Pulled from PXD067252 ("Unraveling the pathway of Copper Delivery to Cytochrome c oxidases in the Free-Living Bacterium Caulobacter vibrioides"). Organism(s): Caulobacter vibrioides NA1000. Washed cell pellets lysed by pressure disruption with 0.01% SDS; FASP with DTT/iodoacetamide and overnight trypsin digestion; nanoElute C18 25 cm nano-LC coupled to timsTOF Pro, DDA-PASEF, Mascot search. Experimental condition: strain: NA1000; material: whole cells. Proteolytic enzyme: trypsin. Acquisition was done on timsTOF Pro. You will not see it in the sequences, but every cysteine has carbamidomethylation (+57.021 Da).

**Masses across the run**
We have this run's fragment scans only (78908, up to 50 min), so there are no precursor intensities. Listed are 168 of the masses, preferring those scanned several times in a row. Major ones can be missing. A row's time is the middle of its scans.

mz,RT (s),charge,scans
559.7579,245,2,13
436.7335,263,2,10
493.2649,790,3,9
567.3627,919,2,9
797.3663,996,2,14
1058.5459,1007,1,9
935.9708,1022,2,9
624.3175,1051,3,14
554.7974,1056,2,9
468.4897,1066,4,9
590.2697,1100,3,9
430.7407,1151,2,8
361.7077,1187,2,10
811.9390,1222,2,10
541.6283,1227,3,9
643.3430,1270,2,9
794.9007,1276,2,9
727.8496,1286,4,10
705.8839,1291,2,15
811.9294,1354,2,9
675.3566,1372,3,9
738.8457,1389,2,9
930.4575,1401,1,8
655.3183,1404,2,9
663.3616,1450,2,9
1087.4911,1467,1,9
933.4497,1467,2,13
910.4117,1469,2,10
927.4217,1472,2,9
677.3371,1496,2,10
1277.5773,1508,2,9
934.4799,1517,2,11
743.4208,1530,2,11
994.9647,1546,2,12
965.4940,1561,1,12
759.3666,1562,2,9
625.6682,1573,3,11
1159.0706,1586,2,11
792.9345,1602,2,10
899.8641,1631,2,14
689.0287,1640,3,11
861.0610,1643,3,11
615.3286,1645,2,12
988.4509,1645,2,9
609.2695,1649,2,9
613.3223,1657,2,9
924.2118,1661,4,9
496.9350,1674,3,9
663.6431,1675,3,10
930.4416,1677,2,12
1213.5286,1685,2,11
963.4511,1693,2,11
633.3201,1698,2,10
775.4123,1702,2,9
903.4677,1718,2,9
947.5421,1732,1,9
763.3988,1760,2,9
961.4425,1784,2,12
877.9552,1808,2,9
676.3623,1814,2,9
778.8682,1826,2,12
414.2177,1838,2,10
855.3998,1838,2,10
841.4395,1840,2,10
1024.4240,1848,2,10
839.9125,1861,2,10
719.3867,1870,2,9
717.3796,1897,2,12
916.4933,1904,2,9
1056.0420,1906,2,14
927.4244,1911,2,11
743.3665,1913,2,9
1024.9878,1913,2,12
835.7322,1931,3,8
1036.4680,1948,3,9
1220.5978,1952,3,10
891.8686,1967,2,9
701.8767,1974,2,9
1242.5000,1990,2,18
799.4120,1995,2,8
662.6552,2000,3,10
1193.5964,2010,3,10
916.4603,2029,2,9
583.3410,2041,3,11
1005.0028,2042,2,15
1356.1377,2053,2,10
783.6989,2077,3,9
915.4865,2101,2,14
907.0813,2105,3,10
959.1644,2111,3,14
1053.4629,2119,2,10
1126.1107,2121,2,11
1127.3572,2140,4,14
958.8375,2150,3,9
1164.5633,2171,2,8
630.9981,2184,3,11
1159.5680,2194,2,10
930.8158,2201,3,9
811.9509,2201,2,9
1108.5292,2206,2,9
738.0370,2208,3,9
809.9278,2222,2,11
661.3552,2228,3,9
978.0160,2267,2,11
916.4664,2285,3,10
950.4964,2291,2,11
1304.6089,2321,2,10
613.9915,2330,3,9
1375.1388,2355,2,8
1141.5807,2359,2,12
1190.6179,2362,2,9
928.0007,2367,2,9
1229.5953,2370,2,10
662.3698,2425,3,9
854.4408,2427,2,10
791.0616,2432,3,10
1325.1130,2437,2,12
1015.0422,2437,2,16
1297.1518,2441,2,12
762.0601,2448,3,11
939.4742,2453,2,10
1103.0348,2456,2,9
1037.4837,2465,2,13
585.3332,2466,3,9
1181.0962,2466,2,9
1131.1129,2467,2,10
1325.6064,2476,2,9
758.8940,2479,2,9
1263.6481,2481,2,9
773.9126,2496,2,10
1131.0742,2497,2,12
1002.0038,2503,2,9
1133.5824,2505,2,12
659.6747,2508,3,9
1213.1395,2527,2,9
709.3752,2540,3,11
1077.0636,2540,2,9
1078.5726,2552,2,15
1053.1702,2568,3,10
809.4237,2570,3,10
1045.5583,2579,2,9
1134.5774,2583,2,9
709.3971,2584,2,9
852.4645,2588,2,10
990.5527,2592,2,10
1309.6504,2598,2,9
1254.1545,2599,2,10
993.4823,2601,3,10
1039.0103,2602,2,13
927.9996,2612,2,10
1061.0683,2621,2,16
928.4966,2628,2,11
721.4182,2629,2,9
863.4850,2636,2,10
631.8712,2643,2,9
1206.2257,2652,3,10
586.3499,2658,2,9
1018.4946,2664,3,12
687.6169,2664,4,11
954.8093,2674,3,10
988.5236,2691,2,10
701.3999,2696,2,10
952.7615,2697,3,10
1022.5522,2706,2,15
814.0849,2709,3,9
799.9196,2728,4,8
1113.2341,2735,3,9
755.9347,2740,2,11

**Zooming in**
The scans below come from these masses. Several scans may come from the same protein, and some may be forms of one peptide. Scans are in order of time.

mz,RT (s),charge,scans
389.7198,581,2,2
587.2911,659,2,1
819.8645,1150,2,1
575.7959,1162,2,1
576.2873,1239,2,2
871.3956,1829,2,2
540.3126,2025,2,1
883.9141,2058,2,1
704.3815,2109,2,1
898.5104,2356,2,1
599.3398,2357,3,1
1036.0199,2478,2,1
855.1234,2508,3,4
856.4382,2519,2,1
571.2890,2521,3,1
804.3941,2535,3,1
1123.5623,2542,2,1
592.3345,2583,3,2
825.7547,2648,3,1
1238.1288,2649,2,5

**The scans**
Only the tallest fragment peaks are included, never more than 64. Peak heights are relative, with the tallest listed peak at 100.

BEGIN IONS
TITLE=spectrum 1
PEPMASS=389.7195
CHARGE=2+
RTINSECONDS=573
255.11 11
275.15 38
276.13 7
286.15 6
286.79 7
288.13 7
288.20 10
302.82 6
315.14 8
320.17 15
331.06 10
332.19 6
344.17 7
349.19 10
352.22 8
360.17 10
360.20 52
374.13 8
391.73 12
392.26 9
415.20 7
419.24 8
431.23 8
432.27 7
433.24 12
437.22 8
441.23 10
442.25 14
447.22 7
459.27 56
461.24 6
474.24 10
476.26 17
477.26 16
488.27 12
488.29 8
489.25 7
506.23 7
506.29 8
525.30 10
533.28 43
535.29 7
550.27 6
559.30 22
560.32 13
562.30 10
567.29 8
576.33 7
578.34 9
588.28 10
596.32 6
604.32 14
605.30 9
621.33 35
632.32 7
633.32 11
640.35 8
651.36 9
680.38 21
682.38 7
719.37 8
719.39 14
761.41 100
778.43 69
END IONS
Best candidate: RYVGGAR (95%)
Fragment assignments:
* 778.43 = precursor
* 459.27 = y(5)
* 360.20 = y(4)
* 533.28 = b(5)
* 476.26 = b(4)
* 320.17 = b(2)
* 604.32 = b(6)
* 442.25 = y(5)-NH3
* 419.24 = b(3)
* 576.33 = a(6)
* 286.15 = y(3)-NH3

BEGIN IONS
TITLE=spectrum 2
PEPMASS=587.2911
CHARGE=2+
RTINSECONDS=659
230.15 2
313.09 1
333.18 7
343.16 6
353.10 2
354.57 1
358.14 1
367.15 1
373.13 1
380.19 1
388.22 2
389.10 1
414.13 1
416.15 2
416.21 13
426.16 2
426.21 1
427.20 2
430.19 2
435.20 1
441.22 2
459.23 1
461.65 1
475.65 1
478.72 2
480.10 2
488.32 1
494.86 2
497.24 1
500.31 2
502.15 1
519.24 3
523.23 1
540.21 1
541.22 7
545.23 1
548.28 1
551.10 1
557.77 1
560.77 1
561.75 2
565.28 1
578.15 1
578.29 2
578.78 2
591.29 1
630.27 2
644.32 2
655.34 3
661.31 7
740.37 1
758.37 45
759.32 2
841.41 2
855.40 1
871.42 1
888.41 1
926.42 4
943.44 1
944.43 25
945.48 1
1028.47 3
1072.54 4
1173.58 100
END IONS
Best candidate: none found

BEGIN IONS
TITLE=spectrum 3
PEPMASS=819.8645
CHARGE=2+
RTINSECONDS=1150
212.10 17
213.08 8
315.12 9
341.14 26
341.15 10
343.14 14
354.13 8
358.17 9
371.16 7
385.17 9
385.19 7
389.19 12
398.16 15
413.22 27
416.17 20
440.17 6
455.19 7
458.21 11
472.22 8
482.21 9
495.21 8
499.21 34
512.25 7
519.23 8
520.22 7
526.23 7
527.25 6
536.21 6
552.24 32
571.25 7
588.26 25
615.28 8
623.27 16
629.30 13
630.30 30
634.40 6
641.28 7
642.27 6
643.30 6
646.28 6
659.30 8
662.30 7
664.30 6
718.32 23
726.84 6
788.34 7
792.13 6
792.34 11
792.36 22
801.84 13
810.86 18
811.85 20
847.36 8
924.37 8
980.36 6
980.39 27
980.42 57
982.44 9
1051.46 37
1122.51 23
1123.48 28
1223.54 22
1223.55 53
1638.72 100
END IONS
Best candidate: GEQTTAAGMYSETHR (99%)
Fragment assignments:
* 1638.72 = precursor
* 980.42 = y(8)
* 1223.55 = y(11)
* 1051.46 = y(9)
* 499.21 = b(5)-H2O
* 413.22 = y(3)
* 588.26 = b(6)
* 1122.51 = y(10)
* 718.32 = y(13)-NH3++
* 792.36 = y(6)
* 416.17 = b(4)
* 810.86 = precursor-H2O++
* 398.16 = b(4)-H2O
* 629.30 = y(5)
* 482.21 = y(8)-NH3++
* 659.30 = b(7)
* 847.36 = b(9)
* 526.23 = y(9)++
* 641.28 = b(7)-H2O
* 642.27 = b(7)-NH3
* 726.84 = y(13)++

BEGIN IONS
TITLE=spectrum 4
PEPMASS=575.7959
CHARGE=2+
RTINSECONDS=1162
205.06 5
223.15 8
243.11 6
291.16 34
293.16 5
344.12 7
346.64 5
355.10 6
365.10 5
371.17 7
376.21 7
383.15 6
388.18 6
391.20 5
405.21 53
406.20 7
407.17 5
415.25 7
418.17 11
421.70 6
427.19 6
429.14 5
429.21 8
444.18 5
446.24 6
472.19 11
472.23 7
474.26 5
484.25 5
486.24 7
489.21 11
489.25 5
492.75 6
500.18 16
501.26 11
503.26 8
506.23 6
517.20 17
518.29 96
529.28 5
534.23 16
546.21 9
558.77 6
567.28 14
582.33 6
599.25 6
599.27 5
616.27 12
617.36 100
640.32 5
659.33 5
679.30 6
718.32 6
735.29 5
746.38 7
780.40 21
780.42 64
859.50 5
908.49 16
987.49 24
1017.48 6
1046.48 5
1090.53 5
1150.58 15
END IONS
Best candidate: AGNQYVINGSK (99%)
Fragment assignments:
* 617.36 = y(6)
* 518.29 = y(5)
* 780.42 = y(7)
* 405.21 = y(4)
* 291.16 = y(3)
* 517.20 = b(5)-NH3
* 908.49 = y(8)
* 534.23 = b(5)
* 1150.58 = precursor
* 567.28 = precursor-NH3++
* 616.27 = b(6)-NH3
* 501.26 = y(5)-NH3
* 503.26 = y(9)-NH3++
* 746.38 = b(7)
* 371.17 = b(4)
* 388.18 = y(4)-NH3
* 243.11 = b(3)
* 506.23 = a(5)
* 391.20 = int QYV

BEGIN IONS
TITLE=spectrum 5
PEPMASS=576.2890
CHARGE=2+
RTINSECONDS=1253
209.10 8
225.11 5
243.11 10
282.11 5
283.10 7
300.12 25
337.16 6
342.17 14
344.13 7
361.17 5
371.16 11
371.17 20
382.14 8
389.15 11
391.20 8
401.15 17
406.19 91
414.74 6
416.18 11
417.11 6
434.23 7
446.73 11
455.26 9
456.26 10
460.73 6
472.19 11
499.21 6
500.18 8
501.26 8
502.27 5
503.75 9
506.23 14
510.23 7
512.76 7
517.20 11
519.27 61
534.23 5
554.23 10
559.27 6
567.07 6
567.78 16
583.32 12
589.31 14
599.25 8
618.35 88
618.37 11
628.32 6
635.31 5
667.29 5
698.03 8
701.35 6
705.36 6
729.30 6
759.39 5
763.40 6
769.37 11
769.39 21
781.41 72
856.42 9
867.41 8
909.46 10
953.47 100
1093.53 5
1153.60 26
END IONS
Relative to scan 4, this peptide measures about 0.99 Da heavier. Shared peaks include scan 4's b(3), b(4) and b(5). Moved by the same mass: that scan's y(4) to 406.19, y(5) to 519.27, y(6) to 618.35, y(7) to 781.41, y(8) to 909.46.
Best candidate: AGNQYVIN(deam)GSK (95%)
Fragment assignments:
* 406.19 = y(4)
* 618.35 = y(6)
* 781.41 = y(7)
* 519.27 = y(5)
* 371.17 = b(4)
* 567.78 = precursor-NH3++
* 506.23 = a(5)
* 517.20 = b(5)-NH3
* 243.11 = b(3)
* 909.46 = y(8)
* 503.75 = y(9)-NH3++
* 391.20 = int QYV
* 501.26 = y(5)-H2O
* 763.40 = y(7)-H2O
* 534.23 = b(5)

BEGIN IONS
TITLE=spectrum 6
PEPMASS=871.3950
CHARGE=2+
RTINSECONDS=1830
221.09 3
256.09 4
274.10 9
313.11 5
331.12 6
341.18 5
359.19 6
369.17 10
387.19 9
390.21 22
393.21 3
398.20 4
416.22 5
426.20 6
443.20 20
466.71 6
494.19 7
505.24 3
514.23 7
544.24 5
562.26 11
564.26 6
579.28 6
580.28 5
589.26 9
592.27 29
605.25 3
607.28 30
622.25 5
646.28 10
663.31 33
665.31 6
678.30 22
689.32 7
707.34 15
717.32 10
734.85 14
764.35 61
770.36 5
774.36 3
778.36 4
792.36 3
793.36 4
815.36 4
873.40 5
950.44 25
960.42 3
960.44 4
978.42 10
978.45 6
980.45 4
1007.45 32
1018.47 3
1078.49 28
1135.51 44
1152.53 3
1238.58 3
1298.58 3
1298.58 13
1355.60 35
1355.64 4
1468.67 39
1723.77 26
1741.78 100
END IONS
Best candidate: GESIGYGAGWTASDNTR (99%)
Fragment assignments:
* 1741.78 = precursor
* 764.35 = y(7)
* 1135.51 = y(11)
* 1468.67 = y(14)
* 1355.60 = y(13)
* 663.31 = y(6)
* 1007.45 = y(9)
* 607.28 = b(6)
* 592.27 = y(5)
* 1078.49 = y(10)
* 950.44 = y(8)
* 678.30 = y(13)++
* 390.21 = y(3)
* 734.85 = y(14)++
* 369.17 = b(4)-H2O
* 978.42 = b(10)
* 717.32 = b(8)-H2O
* 646.28 = b(7)-H2O
* 589.26 = b(6)-H2O
* 387.19 = b(4)
* 274.10 = b(3)
* 331.12 = int DNT
* 426.20 = b(5)-H2O
* 359.19 = a(4)
* 466.71 = y(8)-H2O++
* 778.36 = y(15)++
* 256.09 = b(3)-H2O
* 792.36 = b(9)
* 1298.58 = y(12)
* 960.42 = b(10)-H2O
* 505.24 = y(4)
* 221.09 = int GY

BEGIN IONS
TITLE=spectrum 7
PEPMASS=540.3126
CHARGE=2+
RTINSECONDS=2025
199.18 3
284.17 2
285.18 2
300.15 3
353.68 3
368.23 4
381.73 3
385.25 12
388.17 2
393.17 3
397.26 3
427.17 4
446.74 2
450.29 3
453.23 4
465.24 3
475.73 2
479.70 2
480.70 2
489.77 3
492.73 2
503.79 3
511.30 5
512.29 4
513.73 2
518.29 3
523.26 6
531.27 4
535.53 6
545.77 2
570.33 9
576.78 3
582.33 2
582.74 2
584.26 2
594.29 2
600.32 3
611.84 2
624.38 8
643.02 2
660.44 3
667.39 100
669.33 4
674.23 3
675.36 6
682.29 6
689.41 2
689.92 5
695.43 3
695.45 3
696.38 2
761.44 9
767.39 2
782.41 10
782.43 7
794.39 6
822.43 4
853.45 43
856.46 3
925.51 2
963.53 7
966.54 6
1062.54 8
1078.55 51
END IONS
Best candidate: LLADPANPLR (99%)
Fragment assignments:
* 667.39 = y(6)
* 853.45 = y(8)
* 385.25 = y(3)
* 782.41 = y(7)
* 570.33 = y(5)
* 966.54 = y(9)
* 368.23 = y(3)-NH3
* 199.18 = a(2)

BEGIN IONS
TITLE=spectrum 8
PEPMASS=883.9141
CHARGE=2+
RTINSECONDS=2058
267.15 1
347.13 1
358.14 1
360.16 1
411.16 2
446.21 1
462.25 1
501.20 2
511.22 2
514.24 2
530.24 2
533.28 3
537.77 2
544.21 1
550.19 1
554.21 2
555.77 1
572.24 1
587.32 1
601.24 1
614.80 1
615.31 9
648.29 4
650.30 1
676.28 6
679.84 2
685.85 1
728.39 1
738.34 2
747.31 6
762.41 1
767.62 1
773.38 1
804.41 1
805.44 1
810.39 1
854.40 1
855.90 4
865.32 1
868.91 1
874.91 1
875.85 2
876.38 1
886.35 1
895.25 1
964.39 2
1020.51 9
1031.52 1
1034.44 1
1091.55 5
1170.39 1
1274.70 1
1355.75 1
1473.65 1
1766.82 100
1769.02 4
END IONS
Best candidate: FFDEHASEATVATWR (99%)
Fragment assignments:
* 1766.82 = precursor
* 1020.51 = y(9)
* 747.31 = b(6)
* 676.28 = b(5)
* 1091.55 = y(10)
* 533.28 = y(4)
* 537.77 = y(10)-NH3++
* 614.80 = y(11)++
* 267.15 = a(2)
* 810.39 = y(14)++
* 462.25 = y(3)
* 1034.44 = b(9)
* 874.91 = precursor-H2O++

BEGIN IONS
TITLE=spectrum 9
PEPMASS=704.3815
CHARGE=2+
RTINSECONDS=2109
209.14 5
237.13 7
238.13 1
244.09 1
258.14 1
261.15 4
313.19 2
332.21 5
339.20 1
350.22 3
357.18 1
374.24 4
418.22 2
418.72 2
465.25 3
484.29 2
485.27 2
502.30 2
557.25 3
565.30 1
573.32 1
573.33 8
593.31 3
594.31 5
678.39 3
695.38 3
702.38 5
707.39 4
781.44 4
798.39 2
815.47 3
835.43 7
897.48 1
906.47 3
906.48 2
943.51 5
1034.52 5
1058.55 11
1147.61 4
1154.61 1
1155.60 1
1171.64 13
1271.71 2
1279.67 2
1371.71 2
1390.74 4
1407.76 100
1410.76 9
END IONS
Best candidate: HVLDQIEAQLNK (99%)
Fragment assignments:
* 1407.76 = precursor
* 1171.64 = y(10)
* 1058.55 = y(9)
* 573.33 = y(5)
* 237.13 = b(2)
* 835.43 = b(7)
* 702.38 = y(6)
* 1034.52 = b(9)
* 209.14 = a(2)
* 332.21 = b(3)-H2O
* 943.51 = y(8)
* 261.15 = y(2)
* 1147.61 = b(10)
* 374.24 = y(3)
* 593.31 = b(5)
* 695.38 = precursor-H2O++
* 815.47 = y(7)
* 350.22 = b(3)
* 465.25 = b(4)
* 906.47 = b(8)
* 313.19 = int AQL
* 502.30 = y(4)
* 485.27 = y(4)-NH3
* 484.29 = y(4)-H2O
* 418.22 = b(7)++
* 357.18 = int LDQ
* 1154.61 = y(10)-NH3
* 244.09 = int DQ
* 565.30 = b(10)-H2O++

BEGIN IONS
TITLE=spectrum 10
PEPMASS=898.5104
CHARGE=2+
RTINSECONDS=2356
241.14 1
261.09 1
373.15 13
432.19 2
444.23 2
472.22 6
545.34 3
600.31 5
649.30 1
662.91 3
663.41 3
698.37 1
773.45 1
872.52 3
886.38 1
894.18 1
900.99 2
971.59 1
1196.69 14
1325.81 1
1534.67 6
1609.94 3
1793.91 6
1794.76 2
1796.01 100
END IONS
Best candidate: ADWVKPGAVVIDVGITR (99%)
Fragment assignments:
* 1796.01 = precursor
* 1196.69 = y(12)
* 373.15 = b(3)
* 472.22 = b(4)
* 600.31 = b(5)
* 1609.94 = y(15)
* 663.41 = y(13)++ iso1
* 662.91 = y(13)++
* 872.52 = y(8)
* 545.34 = y(5)
* 444.23 = a(4)
* 773.45 = y(7)
* 971.59 = y(9)

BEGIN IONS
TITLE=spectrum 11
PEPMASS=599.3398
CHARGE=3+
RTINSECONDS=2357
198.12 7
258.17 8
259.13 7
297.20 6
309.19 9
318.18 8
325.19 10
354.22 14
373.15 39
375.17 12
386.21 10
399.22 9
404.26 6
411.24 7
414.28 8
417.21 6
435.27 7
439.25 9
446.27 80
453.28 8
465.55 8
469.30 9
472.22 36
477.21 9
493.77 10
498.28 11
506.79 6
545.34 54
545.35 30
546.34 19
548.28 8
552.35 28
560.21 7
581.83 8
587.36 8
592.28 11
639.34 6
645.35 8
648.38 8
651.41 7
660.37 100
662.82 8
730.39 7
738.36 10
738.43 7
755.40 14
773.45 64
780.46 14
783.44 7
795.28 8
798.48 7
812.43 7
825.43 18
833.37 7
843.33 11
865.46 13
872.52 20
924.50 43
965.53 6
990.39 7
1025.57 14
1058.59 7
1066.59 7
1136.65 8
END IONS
Same neutral mass as scan 10, at another charge and at about the same time. Recurring here: that scan's b(3), b(4), y(5), y(7) and y(8).
Best candidate: ADWVKPGAVVIDVGITR (99%)
Fragment assignments:
* 660.37 = y(6)
* 446.27 = y(4)
* 773.45 = y(7)
* 545.34 = y(5)
* 924.50 = b(9)
* 373.15 = b(3)
* 472.22 = b(4)
* 872.52 = y(8)
* 825.43 = b(8)
* 354.22 = int KPGA
* 325.19 = int PGAV
* 1136.65 = b(11)

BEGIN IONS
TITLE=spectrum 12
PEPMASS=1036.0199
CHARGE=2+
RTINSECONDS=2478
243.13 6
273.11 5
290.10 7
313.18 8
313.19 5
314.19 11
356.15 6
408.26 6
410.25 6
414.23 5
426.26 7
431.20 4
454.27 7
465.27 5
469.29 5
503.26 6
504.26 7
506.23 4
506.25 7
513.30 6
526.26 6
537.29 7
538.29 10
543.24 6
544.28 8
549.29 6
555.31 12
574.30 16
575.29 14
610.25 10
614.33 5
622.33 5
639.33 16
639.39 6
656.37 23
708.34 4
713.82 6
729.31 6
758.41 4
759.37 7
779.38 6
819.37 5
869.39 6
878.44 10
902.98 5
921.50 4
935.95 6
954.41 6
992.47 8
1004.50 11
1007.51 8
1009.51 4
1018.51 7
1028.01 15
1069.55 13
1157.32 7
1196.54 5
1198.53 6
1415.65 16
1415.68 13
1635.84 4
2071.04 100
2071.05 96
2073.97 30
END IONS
Best candidate: QLAIETPQADWMIAEQAR (90%)
Fragment assignments:
* 2071.04 = precursor
* 656.37 = b(6)
* 574.30 = y(5)
* 639.33 = b(6)-NH3
* 1415.68 = y(12)
* 555.31 = b(5)
* 1004.50 = y(8)
* 538.29 = b(5)-NH3
* 426.26 = b(4)
* 408.26 = b(4)-H2O
* 503.26 = y(4)
* 313.19 = b(3)
* 708.34 = y(12)++

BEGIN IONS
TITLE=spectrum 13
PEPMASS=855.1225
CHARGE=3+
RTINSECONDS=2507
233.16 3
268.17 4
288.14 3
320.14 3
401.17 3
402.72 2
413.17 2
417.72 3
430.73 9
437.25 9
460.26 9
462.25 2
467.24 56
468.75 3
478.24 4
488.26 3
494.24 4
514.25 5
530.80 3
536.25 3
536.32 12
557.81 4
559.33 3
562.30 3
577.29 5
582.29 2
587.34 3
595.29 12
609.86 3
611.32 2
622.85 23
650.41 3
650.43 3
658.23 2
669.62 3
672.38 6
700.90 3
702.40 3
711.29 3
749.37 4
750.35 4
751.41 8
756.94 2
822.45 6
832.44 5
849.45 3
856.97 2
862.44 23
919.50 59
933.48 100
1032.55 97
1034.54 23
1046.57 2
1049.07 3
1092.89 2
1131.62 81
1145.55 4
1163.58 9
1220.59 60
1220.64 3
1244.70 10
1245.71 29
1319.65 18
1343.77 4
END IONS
Best candidate: AEHGVTPGLAVVLVGEDPASQVYVR (99%)
Fragment assignments:
* 933.48 = b(10)
* 1032.55 = b(11)
* 1131.62 = b(12)
* 1220.59 = y(11)
* 919.50 = y(8)
* 467.24 = b(10)++
* 622.85 = b(13)++
* 862.44 = b(9)
* 1034.54 = y(9)
* 1319.65 = y(12)
* 595.29 = b(6)
* 536.32 = y(4)
* 1244.70 = b(13)
* 437.25 = y(3)
* 1163.58 = y(10)
* 460.26 = y(8)++
* 751.41 = y(6)
* 672.38 = b(14)++
* 822.45 = y(7)
* 494.24 = b(5)
* 268.17 = int PGL
* 1343.77 = b(14)
* 749.37 = b(8)
* 1145.55 = y(10)-H2O
* 849.45 = precursor-NH3+++
* 320.14 = b(3)-H2O
* 401.17 = int VGED
* 700.90 = b(15)++
* 402.72 = y(7)-H2O++
* 582.29 = y(10)++
* 413.17 = int EDPA

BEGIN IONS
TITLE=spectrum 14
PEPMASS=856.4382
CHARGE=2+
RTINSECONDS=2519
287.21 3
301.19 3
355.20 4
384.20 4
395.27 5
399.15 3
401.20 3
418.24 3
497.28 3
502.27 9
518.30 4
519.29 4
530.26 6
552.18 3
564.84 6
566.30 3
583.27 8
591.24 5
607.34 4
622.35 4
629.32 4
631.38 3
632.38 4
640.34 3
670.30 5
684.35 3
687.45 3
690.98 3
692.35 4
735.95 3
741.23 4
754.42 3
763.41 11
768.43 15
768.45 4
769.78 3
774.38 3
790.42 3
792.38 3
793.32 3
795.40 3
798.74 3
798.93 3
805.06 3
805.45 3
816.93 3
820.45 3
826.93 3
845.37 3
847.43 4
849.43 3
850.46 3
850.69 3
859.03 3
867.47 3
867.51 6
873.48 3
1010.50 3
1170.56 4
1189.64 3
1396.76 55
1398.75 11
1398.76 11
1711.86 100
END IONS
Best candidate: DAEPGDIFVHIETLR (99%)
Fragment assignments:
* 1711.86 = precursor
* 1396.76 = y(12)
* 768.43 = y(6)
* 763.41 = y(13)++
* 530.26 = int PGDIF
* 867.51 = y(7)
* 847.43 = precursor-H2O++
* 518.30 = y(4)
* 631.38 = y(5)
* 790.42 = y(14)-NH3++
* 798.93 = y(14)++
* 845.37 = b(8)

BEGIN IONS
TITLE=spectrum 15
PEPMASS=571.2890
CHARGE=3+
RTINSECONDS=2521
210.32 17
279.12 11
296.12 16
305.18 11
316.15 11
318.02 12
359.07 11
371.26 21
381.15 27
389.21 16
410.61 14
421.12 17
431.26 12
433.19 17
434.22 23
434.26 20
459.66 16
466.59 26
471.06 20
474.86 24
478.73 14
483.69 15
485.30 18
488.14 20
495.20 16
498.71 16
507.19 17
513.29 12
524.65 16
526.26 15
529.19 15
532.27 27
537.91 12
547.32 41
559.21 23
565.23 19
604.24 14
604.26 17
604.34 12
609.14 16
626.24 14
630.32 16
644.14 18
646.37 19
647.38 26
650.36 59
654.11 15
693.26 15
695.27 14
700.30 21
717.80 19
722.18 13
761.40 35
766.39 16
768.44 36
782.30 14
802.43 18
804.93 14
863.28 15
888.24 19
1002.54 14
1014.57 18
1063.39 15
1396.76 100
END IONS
Best candidate: DAEPGDIFVHIETLR (90%)
Fragment assignments:
* 1396.76 = y(12)
* 650.36 = y(11)++
* 768.44 = y(6)
* 434.26 = y(7)++
* 1014.57 = y(8)

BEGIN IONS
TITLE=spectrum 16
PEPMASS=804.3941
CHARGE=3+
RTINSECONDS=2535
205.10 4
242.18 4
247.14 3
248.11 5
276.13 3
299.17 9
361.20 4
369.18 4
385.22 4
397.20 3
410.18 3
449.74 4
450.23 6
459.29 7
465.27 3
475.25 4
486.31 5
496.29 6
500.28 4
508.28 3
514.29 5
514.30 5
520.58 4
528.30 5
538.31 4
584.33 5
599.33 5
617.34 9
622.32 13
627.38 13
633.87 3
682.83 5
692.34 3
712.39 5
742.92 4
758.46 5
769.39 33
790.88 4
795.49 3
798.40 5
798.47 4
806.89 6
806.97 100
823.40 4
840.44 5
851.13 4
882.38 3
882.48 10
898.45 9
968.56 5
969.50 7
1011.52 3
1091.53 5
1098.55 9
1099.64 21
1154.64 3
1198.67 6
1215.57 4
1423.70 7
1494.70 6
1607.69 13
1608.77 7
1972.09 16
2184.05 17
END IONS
Best candidate: NLDKLGQEAQDTSELFFNDVK (99%)
Fragment assignments:
* 769.39 = y(6)
* 2184.05 = y(19)
* 622.32 = y(5)
* 882.48 = y(7)
* 1098.55 = y(9)
* 898.45 = b(8)
* 299.17 = int LGQ
* 969.50 = b(9)
* 798.40 = precursor-H2O+++
* 584.33 = b(5)
* 449.74 = b(8)++
* 475.25 = y(4)
* 1011.52 = y(8)

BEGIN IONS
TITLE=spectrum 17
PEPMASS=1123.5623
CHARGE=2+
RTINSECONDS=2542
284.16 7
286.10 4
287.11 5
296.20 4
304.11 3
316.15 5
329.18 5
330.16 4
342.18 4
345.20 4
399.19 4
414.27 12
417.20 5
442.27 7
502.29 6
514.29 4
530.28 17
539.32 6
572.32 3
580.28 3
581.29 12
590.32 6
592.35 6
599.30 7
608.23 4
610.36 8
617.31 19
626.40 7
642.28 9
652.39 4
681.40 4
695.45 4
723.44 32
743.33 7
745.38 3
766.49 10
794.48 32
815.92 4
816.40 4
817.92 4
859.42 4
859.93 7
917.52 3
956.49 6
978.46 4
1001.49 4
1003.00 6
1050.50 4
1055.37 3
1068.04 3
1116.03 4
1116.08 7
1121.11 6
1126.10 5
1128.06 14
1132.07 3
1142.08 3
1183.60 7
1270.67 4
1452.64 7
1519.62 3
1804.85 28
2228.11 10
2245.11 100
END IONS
Best candidate: LASGLPALAPCTPTGCMM(ox)LIR (45%); else LASGLPALAPCTPTGCM(ox)MLIR (40%)
Positional isomers that this scan does not fully resolve.
Fragment assignments for the leading candidate:
* 794.48 = b(9)
* 723.44 = b(8)
* 1804.85 = y(16)
* 414.27 = a(5)
* 610.36 = b(7)
* 442.27 = b(5)
* 1452.64 = y(12)
* 592.35 = b(7)-H2O
* 539.32 = b(6)
* 329.18 = b(4)
* 695.45 = a(8)

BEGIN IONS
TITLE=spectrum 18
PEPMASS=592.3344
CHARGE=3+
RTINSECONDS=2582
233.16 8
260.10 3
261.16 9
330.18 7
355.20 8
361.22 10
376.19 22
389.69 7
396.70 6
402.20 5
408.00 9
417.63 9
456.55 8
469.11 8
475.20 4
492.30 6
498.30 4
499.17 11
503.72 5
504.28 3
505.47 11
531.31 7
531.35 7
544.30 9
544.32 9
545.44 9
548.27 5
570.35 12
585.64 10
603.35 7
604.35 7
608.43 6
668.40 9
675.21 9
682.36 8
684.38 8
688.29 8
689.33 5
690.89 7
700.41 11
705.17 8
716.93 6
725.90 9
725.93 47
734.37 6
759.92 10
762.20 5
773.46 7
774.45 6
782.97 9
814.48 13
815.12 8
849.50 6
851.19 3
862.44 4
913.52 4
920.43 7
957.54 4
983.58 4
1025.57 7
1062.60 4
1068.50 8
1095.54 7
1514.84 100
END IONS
Best candidate: FLDLM(ox)RPLGLVELSR (99%)
Fragment assignments:
* 1514.84 = y(13)
* 376.19 = b(3)
* 814.48 = y(14)++
* 570.35 = y(10)++
* 700.41 = y(12)++
* 261.16 = b(2)
* 603.35 = y(5)
* 773.46 = y(7)
* 396.70 = b(6)++
* 492.30 = y(9)++
* 983.58 = y(9)
* 504.28 = y(4)

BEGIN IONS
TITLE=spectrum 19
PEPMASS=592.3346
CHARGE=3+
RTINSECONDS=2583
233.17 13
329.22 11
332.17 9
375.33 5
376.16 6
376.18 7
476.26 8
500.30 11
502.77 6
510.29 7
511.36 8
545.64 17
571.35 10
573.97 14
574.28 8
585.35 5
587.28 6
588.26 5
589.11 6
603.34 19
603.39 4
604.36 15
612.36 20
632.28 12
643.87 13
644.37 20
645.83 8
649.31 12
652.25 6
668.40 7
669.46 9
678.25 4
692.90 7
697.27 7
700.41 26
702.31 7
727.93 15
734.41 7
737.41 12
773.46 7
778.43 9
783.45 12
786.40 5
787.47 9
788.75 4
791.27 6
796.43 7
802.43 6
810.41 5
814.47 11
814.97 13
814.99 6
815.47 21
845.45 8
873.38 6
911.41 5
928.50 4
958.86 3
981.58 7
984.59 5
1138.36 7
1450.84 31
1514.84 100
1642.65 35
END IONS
Same precursor as scan 18 and at about the same time. Recurring here: that scan's b(3), y(5), y(7), y(12)++, y(13) and y(14)++.
Best candidate: FLDLM(ox)RPLGLVELSR (90%)
Fragment assignments:
* 1514.84 = y(13)
* 1450.84 = y(13)-CH4SO
* 700.41 = y(12)++
* 644.37 = y(11)++ iso1
* 603.34 = y(5)
* 233.17 = a(2)
* 643.87 = y(11)++
* 814.47 = y(14)++
* 773.46 = y(7)
* 376.18 = b(3)
* 376.16 = int DLM(ox)
* 585.35 = y(5)-H2O

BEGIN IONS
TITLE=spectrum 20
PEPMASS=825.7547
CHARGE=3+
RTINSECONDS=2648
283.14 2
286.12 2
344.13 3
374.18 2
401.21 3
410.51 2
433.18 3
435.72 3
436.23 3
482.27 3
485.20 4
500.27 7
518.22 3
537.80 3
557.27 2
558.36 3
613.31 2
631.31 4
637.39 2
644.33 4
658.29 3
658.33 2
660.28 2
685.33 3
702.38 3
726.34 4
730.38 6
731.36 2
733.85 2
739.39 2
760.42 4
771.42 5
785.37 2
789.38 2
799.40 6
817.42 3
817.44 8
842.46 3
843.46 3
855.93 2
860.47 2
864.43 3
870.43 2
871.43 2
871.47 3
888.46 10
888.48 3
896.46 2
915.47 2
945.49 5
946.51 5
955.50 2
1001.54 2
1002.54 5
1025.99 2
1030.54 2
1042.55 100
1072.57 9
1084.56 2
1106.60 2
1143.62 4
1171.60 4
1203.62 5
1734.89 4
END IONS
Best candidate: MVTGELVSAIAMTEPGAGSDLQGIK (99%)
Fragment assignments:
* 1042.55 = y(11)
* 888.46 = b(9)
* 1072.57 = b(11)
* 817.44 = y(8)
* 730.38 = b(7)
* 799.40 = b(8)-H2O
* 945.49 = y(10)
* 1203.62 = b(12)
* 760.42 = y(7)
* 1171.60 = y(12)
* 485.20 = int PGAGSD
* 631.31 = b(6)
* 864.43 = y(18)-H2O++
* 888.48 = y(9)
* 436.23 = y(9)-NH3++
* 558.36 = y(5)
* 433.18 = int AMTE
* 518.22 = b(5)
* 702.38 = a(7)
* 871.47 = y(9)-NH3
* 817.42 = b(8)
* 283.14 = int PGAG
* 613.31 = b(6)-H2O
* 870.43 = b(9)-H2O
* 1001.54 = b(10)

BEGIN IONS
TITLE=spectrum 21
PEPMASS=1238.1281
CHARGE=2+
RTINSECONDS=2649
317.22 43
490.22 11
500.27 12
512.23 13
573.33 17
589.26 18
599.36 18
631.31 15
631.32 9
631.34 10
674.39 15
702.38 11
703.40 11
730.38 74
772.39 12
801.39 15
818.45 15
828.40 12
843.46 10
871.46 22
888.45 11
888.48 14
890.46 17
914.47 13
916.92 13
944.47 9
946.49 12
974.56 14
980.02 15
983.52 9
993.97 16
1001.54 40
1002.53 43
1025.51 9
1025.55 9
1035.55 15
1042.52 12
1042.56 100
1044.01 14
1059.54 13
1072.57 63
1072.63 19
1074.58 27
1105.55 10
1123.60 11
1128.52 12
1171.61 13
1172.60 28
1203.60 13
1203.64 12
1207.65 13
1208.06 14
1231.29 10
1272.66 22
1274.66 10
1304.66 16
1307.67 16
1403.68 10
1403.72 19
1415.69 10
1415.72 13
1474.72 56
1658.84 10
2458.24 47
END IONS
The same neutral mass as scan 20, at another charge and at about the same time. The peaks in common include scan 20's b(7), b(9), b(10), b(11), b(12), y(9), y(11) and y(12).
Best candidate: MVTGELVSAIAMTEPGAGSDLQGIK (99%)
Fragment assignments:
* 1042.56 = y(11)
* 730.38 = b(7)
* 1072.57 = b(11)
* 1474.72 = y(15)
* 317.22 = y(3)
* 1001.54 = b(10)
* 1172.60 = y(24)++
* 1272.66 = y(13)
* 871.46 = y(9)-NH3
* 1304.66 = b(13)
* 631.31 = b(6)
* 888.48 = y(9)
* 914.47 = y(19)-NH3++
* 1171.61 = y(12)
* 1203.60 = b(12)
* 888.45 = b(9)
* 1415.69 = b(14)-H2O
* 1403.68 = y(14)
* 1658.84 = b(17)
* 983.52 = b(10)-H2O
* 1025.51 = y(11)-NH3

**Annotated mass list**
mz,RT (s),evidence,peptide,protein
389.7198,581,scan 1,RYVGGAR,alr
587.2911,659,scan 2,unassigned,-
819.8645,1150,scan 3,GEQTTAAGMYSETHR,folD
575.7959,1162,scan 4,AGNQYVINGSK,Acyl-[acyl-carrier-protein] dehydrogenase MbtN (A0A0H3C2N9)
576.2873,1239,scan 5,AGNQYVIN(deam)GSK,Acyl-[acyl-carrier-protein] dehydrogenase MbtN (A0A0H3C2N9)
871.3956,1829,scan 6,GESIGYGAGWTASDNTR,alr
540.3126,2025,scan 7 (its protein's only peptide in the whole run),LLADPANPLR,Probable membrane transporter protein (A0A0H3C3G2) (rests on one peptide)
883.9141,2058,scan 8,FFDEHASEATVATWR,Acyl-[acyl-carrier-protein] dehydrogenase MbtN (A0A0H3C2N9)
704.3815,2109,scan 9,HVLDQIEAQLNK,Acetolactate synthase small subunit (A0A0H3CBE5)
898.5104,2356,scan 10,ADWVKPGAVVIDVGITR,folD
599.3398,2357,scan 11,ADWVKPGAVVIDVGITR,folD
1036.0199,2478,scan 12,QLAIETPQADWMIAEQAR,5-formyltetrahydrofolate cyclo-ligase (A0A0H3CBD3)
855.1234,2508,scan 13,AEHGVTPGLAVVLVGEDPASQVYVR,folD
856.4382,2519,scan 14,DAEPGDIFVHIETLR,cspD
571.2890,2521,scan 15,DAEPGDIFVHIETLR,cspD
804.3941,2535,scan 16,NLDKLGQEAQDTSELFFNDVK,Acyl-[acyl-carrier-protein] dehydrogenase MbtN (A0A0H3C2N9)
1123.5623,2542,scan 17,LASGLPALAPCTPTGCMM(ox)LIR (site uncertain),folD
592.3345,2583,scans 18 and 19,FLDLM(ox)RPLGLVELSR,Acetolactate synthase small subunit (A0A0H3CBE5)
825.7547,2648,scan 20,MVTGELVSAIAMTEPGAGSDLQGIK,Acyl-[acyl-carrier-protein] dehydrogenase MbtN (A0A0H3C2N9)
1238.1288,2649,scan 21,MVTGELVSAIAMTEPGAGSDLQGIK,Acyl-[acyl-carrier-protein] dehydrogenase MbtN (A0A0H3C2N9)

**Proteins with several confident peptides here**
- Scans 1 and 6: 2 peptides of Alanine racemase (alr, Q9A7Q9). These scans cover residues 252-268 and 358-364 of its 364 residues.
- Scans 3, 10, 11, 13 and 17: 4 peptides of Bifunctional protein FolD (folD, B8H4A3). These scans cover residues 29-53, 56-70, 132-152 and 219-235 of its 297 residues.
- Scans 4, 5, 8, 16, 20 and 21: 4 peptides of Acyl-[acyl-carrier-protein] dehydrogenase MbtN (CCNA_00077, A0A0H3C2N9). These scans cover residues 27-41, 122-146, 152-162 and 211-231 of its 391 residues.
- Scans 9, 18 and 19: 2 peptides of Acetolactate synthase small subunit (CCNA_02186, A0A0H3CBE5). These scans cover residues 78-89 and 158-172 of its 185 residues.